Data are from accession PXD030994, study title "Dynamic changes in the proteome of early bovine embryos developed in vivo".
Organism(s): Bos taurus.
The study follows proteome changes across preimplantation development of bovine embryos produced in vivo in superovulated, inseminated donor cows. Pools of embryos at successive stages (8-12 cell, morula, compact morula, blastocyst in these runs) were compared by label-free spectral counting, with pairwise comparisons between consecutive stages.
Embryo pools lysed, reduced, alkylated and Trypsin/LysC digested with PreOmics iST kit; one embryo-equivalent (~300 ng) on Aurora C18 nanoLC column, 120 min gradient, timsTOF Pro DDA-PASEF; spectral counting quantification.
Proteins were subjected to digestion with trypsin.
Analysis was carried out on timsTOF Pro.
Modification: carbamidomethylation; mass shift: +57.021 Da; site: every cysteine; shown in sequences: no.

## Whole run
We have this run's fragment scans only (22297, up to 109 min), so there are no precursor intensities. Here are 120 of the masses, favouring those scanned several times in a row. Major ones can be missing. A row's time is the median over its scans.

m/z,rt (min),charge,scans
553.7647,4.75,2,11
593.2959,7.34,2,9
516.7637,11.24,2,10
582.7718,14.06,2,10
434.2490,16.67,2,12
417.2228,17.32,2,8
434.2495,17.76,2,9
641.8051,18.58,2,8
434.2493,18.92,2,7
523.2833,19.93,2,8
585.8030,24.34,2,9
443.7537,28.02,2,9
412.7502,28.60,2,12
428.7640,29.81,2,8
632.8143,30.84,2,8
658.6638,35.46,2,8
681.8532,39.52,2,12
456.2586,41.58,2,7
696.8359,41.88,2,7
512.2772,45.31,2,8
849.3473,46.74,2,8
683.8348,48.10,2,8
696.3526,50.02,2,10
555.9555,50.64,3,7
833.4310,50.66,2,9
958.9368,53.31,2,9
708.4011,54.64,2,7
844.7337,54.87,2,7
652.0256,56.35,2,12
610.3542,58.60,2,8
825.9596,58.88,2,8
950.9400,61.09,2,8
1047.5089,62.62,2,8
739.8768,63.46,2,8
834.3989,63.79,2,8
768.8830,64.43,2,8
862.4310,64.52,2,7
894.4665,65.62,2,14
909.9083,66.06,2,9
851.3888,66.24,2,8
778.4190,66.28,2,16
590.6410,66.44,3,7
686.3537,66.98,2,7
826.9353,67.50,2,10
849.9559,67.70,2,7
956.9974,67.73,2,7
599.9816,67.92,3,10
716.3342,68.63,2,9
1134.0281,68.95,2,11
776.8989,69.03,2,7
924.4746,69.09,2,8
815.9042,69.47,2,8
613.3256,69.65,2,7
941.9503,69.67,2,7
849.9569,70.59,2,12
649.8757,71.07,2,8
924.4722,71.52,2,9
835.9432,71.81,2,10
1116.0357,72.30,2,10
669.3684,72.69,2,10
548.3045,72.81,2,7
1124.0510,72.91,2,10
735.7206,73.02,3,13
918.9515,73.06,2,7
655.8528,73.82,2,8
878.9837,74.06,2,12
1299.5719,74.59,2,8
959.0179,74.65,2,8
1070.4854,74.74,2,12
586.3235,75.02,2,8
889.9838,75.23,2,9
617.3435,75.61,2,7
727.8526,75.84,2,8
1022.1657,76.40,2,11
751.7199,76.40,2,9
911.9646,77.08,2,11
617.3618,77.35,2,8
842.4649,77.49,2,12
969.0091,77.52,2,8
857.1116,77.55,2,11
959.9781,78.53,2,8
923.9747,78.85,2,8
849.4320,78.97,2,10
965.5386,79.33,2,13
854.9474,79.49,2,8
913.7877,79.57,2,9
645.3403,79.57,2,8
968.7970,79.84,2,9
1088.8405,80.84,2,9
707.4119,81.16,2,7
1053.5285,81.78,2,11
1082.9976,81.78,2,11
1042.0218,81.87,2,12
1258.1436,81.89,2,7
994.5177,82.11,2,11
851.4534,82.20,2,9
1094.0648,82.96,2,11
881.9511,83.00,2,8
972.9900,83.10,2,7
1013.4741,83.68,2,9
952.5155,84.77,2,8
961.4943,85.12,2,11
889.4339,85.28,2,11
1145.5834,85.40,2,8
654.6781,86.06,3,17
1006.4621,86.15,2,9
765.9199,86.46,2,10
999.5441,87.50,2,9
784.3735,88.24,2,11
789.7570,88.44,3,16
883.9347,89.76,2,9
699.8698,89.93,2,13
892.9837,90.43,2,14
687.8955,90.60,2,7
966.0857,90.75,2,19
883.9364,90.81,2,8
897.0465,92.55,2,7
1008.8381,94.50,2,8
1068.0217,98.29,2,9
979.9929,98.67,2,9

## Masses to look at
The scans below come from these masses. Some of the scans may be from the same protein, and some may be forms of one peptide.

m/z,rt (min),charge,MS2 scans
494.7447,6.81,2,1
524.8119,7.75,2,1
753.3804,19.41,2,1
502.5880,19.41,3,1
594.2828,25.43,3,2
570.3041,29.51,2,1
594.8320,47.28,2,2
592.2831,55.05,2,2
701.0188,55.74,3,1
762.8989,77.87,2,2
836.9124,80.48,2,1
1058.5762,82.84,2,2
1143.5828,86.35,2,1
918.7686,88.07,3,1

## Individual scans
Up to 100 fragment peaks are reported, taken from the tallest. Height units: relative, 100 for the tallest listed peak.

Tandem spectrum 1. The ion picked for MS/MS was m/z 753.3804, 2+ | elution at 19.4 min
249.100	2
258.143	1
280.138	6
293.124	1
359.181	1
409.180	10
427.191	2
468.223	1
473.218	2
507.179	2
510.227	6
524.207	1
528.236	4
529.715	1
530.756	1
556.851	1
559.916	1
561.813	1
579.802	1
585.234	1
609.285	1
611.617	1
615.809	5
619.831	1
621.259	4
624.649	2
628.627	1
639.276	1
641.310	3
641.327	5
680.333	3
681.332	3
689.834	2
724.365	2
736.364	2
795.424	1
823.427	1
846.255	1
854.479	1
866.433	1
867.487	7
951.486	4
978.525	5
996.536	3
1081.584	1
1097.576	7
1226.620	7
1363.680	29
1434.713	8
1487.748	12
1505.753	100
What each peak is: {"528.236": "y4+", "641.327": "y5+", "867.487": "y7+", "996.536": "y8+", "1097.576": "y9+", "1226.620": "y10+", "1363.680": "y11+", "1434.713": "y12+", "280.138": "b3+", "409.180": "b4+", "510.227": "b5+", "639.276": "b6+", "978.525": "b9+", "615.809": "b11++", "680.333": "b12++", "258.143": "y2-H2O+", "621.259": "b6-H2O+", "1505.753": "prec+"}
Leading candidate: AAHETEIILDHEK - near certain, 99%

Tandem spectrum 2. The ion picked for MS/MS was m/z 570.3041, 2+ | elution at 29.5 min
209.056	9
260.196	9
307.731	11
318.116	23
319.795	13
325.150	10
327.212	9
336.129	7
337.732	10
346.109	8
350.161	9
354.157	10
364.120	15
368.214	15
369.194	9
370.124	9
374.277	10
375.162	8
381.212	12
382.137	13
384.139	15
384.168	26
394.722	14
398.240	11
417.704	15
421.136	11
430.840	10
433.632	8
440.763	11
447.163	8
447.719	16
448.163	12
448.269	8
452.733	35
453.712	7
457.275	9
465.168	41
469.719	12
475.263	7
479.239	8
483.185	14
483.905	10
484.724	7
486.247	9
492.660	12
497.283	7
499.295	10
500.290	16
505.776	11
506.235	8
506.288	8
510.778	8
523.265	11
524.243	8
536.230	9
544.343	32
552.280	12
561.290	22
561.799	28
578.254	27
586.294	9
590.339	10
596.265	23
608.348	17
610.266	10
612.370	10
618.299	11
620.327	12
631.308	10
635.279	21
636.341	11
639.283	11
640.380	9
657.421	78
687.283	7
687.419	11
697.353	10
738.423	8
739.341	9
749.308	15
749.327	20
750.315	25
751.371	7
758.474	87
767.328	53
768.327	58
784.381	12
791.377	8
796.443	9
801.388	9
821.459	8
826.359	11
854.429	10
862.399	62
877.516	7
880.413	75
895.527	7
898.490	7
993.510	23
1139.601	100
What each peak is: {"260.196": "y2+", "544.343": "y5+", "657.421": "y6+", "758.474": "y7+", "895.527": "y8+", "448.269": "y8++", "382.137": "b3+", "483.185": "b4+", "596.265": "b5+", "767.328": "b7+", "384.168": "b7++", "880.413": "b8+", "877.516": "y8-H2O+", "364.120": "b3-H2O+", "465.168": "b4-H2O+", "578.254": "b5-H2O+", "635.279": "b6-H2O+", "375.162": "b7-H2O++", "862.399": "b8-H2O+", "1139.601": "prec+", "398.240": "internal-LGNI"}
Leading candidate: EDHTLGNIIK - near certain, 99%

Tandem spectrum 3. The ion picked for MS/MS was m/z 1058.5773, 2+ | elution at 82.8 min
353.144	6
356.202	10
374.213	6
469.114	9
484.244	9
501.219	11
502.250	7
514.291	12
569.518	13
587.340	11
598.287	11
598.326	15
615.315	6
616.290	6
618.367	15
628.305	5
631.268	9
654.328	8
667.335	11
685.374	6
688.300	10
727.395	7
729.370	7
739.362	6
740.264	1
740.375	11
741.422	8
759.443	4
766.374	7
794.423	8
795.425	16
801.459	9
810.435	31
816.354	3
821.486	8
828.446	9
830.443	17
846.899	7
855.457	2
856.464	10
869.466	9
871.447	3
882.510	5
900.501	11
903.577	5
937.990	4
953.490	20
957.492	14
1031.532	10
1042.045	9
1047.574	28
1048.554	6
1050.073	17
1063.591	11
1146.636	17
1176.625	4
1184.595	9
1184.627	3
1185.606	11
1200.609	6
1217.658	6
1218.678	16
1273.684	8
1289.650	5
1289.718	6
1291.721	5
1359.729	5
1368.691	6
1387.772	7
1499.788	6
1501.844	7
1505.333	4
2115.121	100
What each peak is: {"1047.574": "y10+", "1146.636": "y11+", "1217.658": "y12+", "1387.772": "y14+", "1501.844": "y15+", "502.250": "b5+", "729.370": "b7+", "828.446": "b8+", "1184.627": "b12+", "484.244": "b5-H2O+", "810.435": "b8-H2O+", "953.490": "b10-NH3+", "1368.691": "b14-NH3+", "1050.073": "prec-NH3++"}
Leading candidate: TIASELNVAAVDSNLTLAVSK - very likely, 90%

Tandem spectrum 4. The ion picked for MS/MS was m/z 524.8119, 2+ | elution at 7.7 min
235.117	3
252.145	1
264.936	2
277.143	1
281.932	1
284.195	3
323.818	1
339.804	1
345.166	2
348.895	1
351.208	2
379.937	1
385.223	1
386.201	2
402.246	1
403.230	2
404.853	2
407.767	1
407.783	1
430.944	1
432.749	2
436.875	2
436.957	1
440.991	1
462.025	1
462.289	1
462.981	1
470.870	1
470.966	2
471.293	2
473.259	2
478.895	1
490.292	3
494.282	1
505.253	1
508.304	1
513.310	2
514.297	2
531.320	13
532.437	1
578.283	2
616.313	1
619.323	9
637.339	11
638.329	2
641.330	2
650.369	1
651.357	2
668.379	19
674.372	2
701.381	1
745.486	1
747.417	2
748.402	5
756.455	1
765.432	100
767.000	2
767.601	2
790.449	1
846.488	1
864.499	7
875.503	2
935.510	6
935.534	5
What each peak is: {"531.320": "y4+", "668.379": "y5+", "765.432": "y6+", "864.499": "y7+", "432.749": "y7++", "935.534": "y8+", "284.195": "b3+", "513.310": "y4-H2O+", "514.297": "y4-NH3+", "650.369": "y5-H2O+", "651.357": "y5-NH3+", "747.417": "y6-H2O+", "748.402": "y6-NH3+", "846.488": "y7-H2O+", "235.117": "internal-PH", "619.323": "internal-PHRVE"}
Leading candidate: LAVPHRVEK - near certain, 99%

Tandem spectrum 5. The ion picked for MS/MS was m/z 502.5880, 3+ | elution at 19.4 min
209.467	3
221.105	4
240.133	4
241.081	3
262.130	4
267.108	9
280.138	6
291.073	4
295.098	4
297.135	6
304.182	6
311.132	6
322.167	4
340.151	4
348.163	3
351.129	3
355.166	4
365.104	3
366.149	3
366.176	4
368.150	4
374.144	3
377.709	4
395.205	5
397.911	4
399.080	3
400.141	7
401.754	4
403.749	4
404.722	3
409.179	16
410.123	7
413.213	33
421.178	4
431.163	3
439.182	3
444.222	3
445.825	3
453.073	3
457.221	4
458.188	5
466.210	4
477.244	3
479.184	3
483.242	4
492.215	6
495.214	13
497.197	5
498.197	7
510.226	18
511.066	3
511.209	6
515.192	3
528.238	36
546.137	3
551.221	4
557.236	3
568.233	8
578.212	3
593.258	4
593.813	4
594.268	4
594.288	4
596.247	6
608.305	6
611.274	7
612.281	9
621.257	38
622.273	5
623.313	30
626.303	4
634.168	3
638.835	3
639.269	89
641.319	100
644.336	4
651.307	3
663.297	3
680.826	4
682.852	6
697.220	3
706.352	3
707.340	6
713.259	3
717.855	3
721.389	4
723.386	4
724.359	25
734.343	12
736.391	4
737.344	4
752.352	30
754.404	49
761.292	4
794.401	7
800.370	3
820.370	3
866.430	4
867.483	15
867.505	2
Same neutral mass as scan 1, in a different charge state and at about the same time. Recurring here: that scan's b3+, b4+, b5+, b6+, y4+, y5+ and y7+.
What each peak is: {"413.213": "y3+", "528.238": "y4+", "641.319": "y5+", "754.404": "y6+", "377.709": "y6++", "867.483": "y7+", "717.855": "y12++", "280.138": "b3+", "409.179": "b4+", "510.226": "b5+", "639.269": "b6+", "752.352": "b7+", "395.205": "y3-H2O+", "511.209": "y4-NH3+", "623.313": "y5-H2O+", "736.391": "y6-H2O+", "262.130": "b3-H2O+", "492.215": "b5-H2O+", "621.257": "b6-H2O+", "311.132": "b6-H2O++", "734.343": "b7-H2O+", "611.274": "a6+", "724.359": "a7+", "267.108": "internal-HE", "366.176": "internal-LDH", "368.150": "internal-HET", "495.214": "internal-LDHE", "497.197": "internal-HETE"}
Leading candidate: AAHETEIILDHEK - near certain, 99%

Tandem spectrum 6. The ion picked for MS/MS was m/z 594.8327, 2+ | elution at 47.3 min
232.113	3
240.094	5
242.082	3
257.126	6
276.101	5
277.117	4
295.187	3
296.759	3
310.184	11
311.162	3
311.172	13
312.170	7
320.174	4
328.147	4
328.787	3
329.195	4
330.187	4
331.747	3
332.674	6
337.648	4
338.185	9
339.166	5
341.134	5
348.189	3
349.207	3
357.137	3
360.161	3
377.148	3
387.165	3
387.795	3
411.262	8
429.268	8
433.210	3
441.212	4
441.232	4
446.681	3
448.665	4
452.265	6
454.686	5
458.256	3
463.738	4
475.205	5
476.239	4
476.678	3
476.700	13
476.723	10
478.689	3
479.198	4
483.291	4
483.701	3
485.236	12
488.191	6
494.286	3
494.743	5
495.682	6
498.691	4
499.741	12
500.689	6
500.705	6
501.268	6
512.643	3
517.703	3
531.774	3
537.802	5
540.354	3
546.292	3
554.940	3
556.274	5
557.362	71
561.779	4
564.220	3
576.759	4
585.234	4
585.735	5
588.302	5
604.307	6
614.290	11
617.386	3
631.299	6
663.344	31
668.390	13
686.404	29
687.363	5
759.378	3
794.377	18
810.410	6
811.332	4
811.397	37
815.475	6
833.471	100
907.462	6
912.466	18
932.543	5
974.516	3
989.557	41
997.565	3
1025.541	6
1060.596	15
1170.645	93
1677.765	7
What each peak is: {"557.362": "y5+", "686.404": "y6+", "833.471": "y7+", "932.543": "y8+", "989.557": "y9+", "1060.596": "y10+", "257.126": "b3+", "668.390": "y6-H2O+", "458.256": "y8-NH3++", "240.094": "b3-NH3+", "339.166": "b4-NH3+", "614.290": "b6-H2O+", "328.147": "internal-EPT", "441.232": "internal-EPTI"}
Leading candidate: QAGVFEPTIVK - near certain, 99%

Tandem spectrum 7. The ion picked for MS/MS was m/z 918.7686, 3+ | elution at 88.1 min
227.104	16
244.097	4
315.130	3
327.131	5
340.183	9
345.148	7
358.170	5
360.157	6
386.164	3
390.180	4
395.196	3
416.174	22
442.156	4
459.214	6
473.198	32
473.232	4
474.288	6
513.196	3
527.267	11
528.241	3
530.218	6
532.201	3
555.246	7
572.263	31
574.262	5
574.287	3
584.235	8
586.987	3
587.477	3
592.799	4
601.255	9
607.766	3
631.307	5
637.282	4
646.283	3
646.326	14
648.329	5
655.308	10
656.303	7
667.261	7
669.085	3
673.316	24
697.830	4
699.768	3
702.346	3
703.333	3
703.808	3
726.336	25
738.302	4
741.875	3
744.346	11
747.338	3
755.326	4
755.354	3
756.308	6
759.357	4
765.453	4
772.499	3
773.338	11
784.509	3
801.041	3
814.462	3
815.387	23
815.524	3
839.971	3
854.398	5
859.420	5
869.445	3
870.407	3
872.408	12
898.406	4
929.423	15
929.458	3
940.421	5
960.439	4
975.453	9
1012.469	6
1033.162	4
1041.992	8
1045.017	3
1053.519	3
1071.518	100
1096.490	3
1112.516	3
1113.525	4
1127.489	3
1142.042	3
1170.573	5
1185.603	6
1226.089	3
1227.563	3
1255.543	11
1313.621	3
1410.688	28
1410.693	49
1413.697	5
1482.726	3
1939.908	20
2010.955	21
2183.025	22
What each peak is: {"474.288": "y3+", "646.326": "y5+", "1071.518": "y9+", "592.799": "y10++", "1410.693": "y12+", "1939.908": "y18+", "2010.955": "y19+", "2183.025": "y21+", "416.174": "b5+", "473.198": "b6+", "572.263": "b7+", "673.316": "b8+", "744.346": "b9+", "815.387": "b10+", "872.408": "b11+", "1053.519": "y9-H2O+", "527.267": "y9-H2O++", "648.329": "y11-H2O++", "327.131": "b4-H2O+", "655.308": "b8-H2O+", "726.336": "b9-H2O+", "854.398": "b11-H2O+", "1012.469": "b13-H2O+", "1127.489": "b14-NH3+", "1255.543": "b15-H2O+", "227.104": "internal-PE", "315.130": "internal-ANE", "340.183": "internal-PEI", "386.164": "internal-ANEA"}
Leading candidate: [Acetyl]-ASSGAGVTAAGSANEAPEIPDNVGDWLR - very likely, 90%

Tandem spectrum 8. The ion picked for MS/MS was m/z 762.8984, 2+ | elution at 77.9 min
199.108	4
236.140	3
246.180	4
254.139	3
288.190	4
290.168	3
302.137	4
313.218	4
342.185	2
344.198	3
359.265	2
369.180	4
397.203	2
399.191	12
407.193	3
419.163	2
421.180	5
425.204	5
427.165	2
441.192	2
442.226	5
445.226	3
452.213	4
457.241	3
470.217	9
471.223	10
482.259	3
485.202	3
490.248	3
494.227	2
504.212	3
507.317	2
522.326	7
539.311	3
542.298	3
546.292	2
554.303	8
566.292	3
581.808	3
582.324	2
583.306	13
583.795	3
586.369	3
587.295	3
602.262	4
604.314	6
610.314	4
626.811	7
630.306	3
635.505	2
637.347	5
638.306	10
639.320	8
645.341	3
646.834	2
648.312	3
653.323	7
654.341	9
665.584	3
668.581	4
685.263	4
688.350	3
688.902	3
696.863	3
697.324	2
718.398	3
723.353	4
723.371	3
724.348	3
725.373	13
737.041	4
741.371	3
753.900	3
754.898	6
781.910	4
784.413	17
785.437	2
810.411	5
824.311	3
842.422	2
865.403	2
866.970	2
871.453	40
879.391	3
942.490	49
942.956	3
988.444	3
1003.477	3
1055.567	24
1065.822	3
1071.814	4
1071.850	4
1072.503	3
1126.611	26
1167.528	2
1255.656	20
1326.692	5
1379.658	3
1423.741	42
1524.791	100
What each peak is: {"246.180": "y2+", "359.265": "y3+", "522.326": "y4+", "637.347": "y5+", "784.413": "y6+", "871.453": "y7+", "942.490": "y8+", "1055.567": "y9+", "1126.611": "y10+", "1255.656": "y11+", "1326.692": "y12+", "1423.741": "y13+", "199.108": "b2+", "399.191": "b4+", "470.217": "b5+", "583.306": "b6+", "654.341": "b7+", "741.371": "b8+", "1003.477": "b10+", "452.213": "b5-H2O+", "723.371": "b8-H2O+", "442.226": "a5+", "753.900": "prec-H2O++", "1524.791": "prec+", "482.259": "internal-PAEAL"}
Leading candidate: TPAEALASFDYIVK - near certain, 99%

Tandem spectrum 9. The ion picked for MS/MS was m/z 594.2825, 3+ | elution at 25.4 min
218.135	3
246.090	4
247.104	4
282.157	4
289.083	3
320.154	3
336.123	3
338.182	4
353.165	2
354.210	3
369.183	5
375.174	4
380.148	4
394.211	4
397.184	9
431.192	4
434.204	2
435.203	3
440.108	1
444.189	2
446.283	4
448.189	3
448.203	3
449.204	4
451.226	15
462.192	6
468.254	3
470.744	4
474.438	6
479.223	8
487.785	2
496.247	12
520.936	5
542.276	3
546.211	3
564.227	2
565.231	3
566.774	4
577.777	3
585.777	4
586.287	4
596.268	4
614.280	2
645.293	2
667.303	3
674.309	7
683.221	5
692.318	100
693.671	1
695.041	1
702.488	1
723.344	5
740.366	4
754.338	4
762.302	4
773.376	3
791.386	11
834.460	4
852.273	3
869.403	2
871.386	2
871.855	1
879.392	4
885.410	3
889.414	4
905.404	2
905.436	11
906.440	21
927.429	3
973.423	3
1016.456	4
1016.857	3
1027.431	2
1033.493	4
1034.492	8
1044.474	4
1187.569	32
What each peak is: no ion series assigned
Leading candidate: unidentified
Seems to contain ions of: GPQNVPFEGDK (2+, m/z 594.28): b4+ 397.184, y4+ 448.203, b5+ 496.247, y8+ 905.436, y9+ 1033.493

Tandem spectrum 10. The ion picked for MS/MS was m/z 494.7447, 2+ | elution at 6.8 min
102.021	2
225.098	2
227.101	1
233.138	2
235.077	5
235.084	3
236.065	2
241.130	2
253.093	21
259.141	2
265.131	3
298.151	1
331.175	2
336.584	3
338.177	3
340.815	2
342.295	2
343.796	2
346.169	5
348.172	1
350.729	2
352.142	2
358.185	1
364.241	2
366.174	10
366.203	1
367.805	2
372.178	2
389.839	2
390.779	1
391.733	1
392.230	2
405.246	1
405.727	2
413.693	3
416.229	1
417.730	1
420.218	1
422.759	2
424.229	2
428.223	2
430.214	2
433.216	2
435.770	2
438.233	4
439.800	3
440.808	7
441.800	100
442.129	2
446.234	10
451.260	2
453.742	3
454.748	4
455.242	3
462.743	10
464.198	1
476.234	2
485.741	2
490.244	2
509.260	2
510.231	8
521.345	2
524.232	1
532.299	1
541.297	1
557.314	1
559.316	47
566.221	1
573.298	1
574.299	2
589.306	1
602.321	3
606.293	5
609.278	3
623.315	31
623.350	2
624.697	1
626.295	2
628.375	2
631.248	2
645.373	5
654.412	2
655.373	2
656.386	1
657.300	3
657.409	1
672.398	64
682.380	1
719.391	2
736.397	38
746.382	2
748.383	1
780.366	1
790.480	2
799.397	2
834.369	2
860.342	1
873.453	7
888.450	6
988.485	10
What each peak is: {"510.231": "y4+", "623.315": "y5+", "736.397": "y6+", "873.453": "y7+", "253.093": "b2+", "366.174": "b3+", "626.295": "b5+", "259.141": "y2-NH3+", "346.169": "y3-NH3+", "446.234": "y4-CH4SO+", "559.316": "y5-CH4SO+", "606.293": "y5-NH3+", "672.398": "y6-CH4SO+", "428.223": "y7-H2O++", "235.084": "b2-H2O+", "225.098": "a2+", "338.177": "a3+", "462.743": "prec-CH4SO++", "485.741": "prec-H2O++", "988.485": "prec+"}
Leading candidate: DHLLM[Oxidation]STR - near certain, 99%

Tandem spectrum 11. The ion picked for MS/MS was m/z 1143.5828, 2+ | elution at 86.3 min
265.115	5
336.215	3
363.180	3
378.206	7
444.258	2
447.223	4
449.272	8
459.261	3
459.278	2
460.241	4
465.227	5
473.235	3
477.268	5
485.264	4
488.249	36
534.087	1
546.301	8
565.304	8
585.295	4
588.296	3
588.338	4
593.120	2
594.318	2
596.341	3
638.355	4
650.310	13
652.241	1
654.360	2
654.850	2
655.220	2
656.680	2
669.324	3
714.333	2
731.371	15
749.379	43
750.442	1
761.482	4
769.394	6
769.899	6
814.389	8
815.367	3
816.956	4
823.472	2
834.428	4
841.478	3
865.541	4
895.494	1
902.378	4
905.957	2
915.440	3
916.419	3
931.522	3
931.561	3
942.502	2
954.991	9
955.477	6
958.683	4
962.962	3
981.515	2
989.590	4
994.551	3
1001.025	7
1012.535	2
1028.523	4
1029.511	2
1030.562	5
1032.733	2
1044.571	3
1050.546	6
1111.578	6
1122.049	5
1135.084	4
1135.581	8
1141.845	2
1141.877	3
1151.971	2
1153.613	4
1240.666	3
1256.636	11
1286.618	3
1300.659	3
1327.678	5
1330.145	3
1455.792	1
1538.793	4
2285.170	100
What each peak is: {"488.249": "y4+", "814.389": "y6+", "915.440": "y7+", "1028.523": "y8+", "1256.636": "y10+", "1327.678": "y11+", "769.394": "y13++", "954.991": "y17++", "265.115": "b2+", "378.206": "b3+", "477.268": "b4+", "749.379": "b7+", "1030.562": "b10+", "459.261": "b4-H2O+", "546.301": "b5-H2O+", "731.371": "b7-H2O+", "942.502": "b9-NH3+", "1012.535": "b10-H2O+", "1240.666": "b12-H2O+", "1455.792": "b14-NH3+", "1135.084": "prec-NH3++", "769.899": "y13++ iso1", "1135.581": "prec-NH3++ iso1"}
Leading candidate: TYLVSGQPLADIITYYPPM[Oxidation]K - near certain, 99%

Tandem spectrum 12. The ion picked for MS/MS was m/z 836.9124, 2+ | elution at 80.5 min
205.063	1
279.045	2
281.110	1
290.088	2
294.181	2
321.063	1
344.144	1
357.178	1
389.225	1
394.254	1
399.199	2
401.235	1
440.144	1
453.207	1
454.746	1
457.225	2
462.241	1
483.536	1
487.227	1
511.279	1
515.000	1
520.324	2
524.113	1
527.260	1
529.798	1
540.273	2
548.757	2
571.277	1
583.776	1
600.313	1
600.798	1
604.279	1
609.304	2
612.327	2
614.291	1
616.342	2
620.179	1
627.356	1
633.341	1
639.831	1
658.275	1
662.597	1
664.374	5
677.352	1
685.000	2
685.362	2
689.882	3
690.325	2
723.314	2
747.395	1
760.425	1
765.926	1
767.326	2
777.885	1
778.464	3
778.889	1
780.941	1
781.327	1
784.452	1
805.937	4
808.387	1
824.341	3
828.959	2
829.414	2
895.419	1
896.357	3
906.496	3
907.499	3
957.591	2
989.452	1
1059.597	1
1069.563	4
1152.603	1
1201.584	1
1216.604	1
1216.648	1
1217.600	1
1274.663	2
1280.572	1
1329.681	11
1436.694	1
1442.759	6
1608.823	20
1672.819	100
What each peak is: {"294.181": "y2+", "664.374": "y5+", "906.496": "y7+", "1069.563": "y8+", "1216.604": "y9+", "1329.681": "y10+", "1442.759": "y11+", "344.144": "b3+", "457.225": "b4+", "767.326": "b6+", "896.357": "b7+", "1280.572": "b10+", "690.325": "b11++", "760.425": "y6-NH3+", "1152.603": "y9-CH4SO+", "1672.819": "prec+", "907.499": "y7+ iso1", "1217.600": "y9+ iso1"}
Leading candidate: DDIIM[Oxidation]YEIRDVFK - near certain, 99%

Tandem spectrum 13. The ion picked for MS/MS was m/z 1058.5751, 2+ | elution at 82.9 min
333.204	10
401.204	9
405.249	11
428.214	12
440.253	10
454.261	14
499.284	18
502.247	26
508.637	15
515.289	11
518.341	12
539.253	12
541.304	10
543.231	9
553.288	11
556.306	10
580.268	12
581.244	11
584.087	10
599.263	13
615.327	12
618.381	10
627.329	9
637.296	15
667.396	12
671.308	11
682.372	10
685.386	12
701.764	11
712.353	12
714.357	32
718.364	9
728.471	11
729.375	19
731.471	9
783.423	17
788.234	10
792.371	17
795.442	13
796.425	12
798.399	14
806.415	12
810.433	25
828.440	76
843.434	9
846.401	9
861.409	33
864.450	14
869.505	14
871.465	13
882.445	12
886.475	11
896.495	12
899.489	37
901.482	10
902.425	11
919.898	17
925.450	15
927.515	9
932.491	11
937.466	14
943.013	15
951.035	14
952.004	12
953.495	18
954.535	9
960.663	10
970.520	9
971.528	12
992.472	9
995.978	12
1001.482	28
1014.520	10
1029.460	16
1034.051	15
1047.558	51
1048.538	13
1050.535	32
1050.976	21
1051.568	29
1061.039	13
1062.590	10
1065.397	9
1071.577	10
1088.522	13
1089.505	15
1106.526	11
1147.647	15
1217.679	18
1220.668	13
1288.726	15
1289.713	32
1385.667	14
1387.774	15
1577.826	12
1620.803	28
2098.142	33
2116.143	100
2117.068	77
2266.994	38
The same precursor as scan 3 and at about the same time. Shared peaks include scan 3's b5+, b7+, b8+, y10+, y12+ and y14+.
What each peak is: {"618.381": "y6+", "731.471": "y7+", "1047.558": "y10+", "1217.679": "y12+", "1288.726": "y13+", "1387.774": "y14+", "502.247": "b5+", "615.327": "b6+", "729.375": "b7+", "828.440": "b8+", "899.489": "b9+", "970.520": "b10+", "1385.667": "b14+", "515.289": "y10-H2O++", "685.386": "y14-H2O++", "943.013": "y19-NH3++", "712.353": "b7-NH3+", "810.433": "b8-H2O+", "882.445": "b9-NH3+", "953.495": "b10-NH3+", "1051.568": "b11-H2O+", "2116.143": "prec+", "401.204": "internal-IASE"}
Leading candidate: TIASELNVAAVDSNLTLAVSK - very likely, 90%

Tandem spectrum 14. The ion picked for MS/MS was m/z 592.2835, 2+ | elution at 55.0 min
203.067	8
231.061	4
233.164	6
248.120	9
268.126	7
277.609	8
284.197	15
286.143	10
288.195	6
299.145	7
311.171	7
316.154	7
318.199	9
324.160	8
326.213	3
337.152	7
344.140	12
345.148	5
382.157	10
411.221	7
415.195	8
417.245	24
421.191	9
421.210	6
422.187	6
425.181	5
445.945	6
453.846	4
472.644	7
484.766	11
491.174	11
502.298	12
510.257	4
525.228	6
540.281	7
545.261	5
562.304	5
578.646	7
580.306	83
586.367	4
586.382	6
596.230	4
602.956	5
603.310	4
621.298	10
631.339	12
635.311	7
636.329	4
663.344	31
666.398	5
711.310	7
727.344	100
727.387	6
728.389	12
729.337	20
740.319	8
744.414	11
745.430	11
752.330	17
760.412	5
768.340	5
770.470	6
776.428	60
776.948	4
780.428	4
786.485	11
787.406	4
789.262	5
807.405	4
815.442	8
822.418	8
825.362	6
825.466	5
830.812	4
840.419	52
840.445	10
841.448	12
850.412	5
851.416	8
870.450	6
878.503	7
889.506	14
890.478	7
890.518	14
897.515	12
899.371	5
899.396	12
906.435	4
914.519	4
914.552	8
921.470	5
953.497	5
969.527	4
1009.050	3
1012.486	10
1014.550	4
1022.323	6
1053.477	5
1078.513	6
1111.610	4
Relative to scan 12, the neutral mass is about 489.26 Da lighter. Recurring here: scan 12's b3+. Moved by the same mass: that scan's y7+ to 417.245 (y3+ here), y8+ to 580.306 (y4+ here), y9+ to 727.344 (y5+ here), y10+ to 840.419 (y6+ here), y11+ to 953.497 (y7+ here).
What each peak is: {"417.245": "y3+", "580.306": "y4+", "727.344": "y5+", "840.419": "y6+", "953.497": "y7+", "231.061": "b2+", "344.140": "b3+", "562.304": "y4-H2O+", "663.344": "y5-CH4SO+", "776.428": "y6-CH4SO+", "822.418": "y6-H2O+", "889.506": "y7-CH4SO+", "203.067": "a2+", "316.154": "a3+"}
Leading candidate: DDIIM[Oxidation]YEIR - near certain, 99%

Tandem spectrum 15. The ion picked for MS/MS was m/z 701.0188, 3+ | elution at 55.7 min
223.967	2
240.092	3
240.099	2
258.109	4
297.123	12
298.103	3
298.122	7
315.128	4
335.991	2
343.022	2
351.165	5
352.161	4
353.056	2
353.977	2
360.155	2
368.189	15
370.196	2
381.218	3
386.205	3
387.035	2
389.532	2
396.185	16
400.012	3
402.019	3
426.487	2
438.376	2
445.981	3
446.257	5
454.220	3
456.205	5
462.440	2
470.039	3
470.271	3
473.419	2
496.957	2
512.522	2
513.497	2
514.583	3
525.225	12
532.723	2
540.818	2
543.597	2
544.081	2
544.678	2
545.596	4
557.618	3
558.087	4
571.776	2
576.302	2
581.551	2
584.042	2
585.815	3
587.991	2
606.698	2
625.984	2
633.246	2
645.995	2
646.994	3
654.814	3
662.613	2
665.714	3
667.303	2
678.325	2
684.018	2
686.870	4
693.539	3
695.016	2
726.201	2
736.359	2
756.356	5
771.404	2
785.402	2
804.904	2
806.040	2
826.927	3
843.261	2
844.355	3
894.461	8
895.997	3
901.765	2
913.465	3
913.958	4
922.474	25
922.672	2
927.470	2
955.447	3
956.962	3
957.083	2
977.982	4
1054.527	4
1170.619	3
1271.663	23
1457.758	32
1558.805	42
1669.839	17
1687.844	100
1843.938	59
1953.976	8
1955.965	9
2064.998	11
What each peak is: {"446.257": "y4+", "1170.619": "y9+", "585.815": "y9++", "1271.663": "y10+", "1457.758": "y12+", "1558.805": "y13+", "1687.844": "y14+", "1843.938": "y16+", "922.474": "y16++", "258.109": "b2+", "315.128": "b3+", "977.982": "b17++", "771.404": "y13-NH3++", "1669.839": "y14-H2O+", "913.465": "y16-H2O++", "913.958": "y16-NH3++", "1953.976": "y17-H2O+", "240.099": "b2-H2O+", "297.123": "b3-H2O+", "298.103": "b3-NH3+", "396.185": "b4-H2O+", "525.225": "b5-H2O+", "695.016": "prec-H2O+++"}
Leading candidate: EQGVETSVTYYRLEEVAK - near certain, 99%

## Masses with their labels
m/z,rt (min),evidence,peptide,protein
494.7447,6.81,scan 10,DHLLM[Oxidation]STR,LCN15
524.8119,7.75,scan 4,LAVPHRVEK,TLE6
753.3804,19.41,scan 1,AAHETEIILDHEK,RARS1
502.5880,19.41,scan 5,AAHETEIILDHEK,RARS1
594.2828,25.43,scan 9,unknown,-
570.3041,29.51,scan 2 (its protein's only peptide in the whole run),EDHTLGNIIK,POLR2J (rests on one peptide)
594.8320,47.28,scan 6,QAGVFEPTIVK,TCP1
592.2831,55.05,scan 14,DDIIM[Oxidation]YEIR,SAMM50
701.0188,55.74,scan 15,EQGVETSVTYYRLEEVAK,CYB5B
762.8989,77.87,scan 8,TPAEALASFDYIVK,PTGES2
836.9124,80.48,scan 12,DDIIM[Oxidation]YEIRDVFK,SAMM50
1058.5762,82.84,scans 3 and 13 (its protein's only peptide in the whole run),TIASELNVAAVDSNLTLAVSK,COG5 (rests on one peptide)
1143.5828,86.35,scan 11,TYLVSGQPLADIITYYPPM[Oxidation]K,PTGES2
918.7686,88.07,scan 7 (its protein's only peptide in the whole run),[Acetyl]-ASSGAGVTAAGSANEAPEIPDNVGDWLR,TOMM6 (rests on one peptide)

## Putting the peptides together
- Scans 8 and 11: 2 peptides of Prostaglandin E synthase 2 (PTGES2, Q66LN0). These scans cover residues 171-190 and 250-263 of its 372 residues.
- Scans 12 and 14: 2 peptides of Sorting and assembly machinery component 50 homolog (SAMM50, Q2HJ55). These scans cover residues 60-72 of its 469 residues.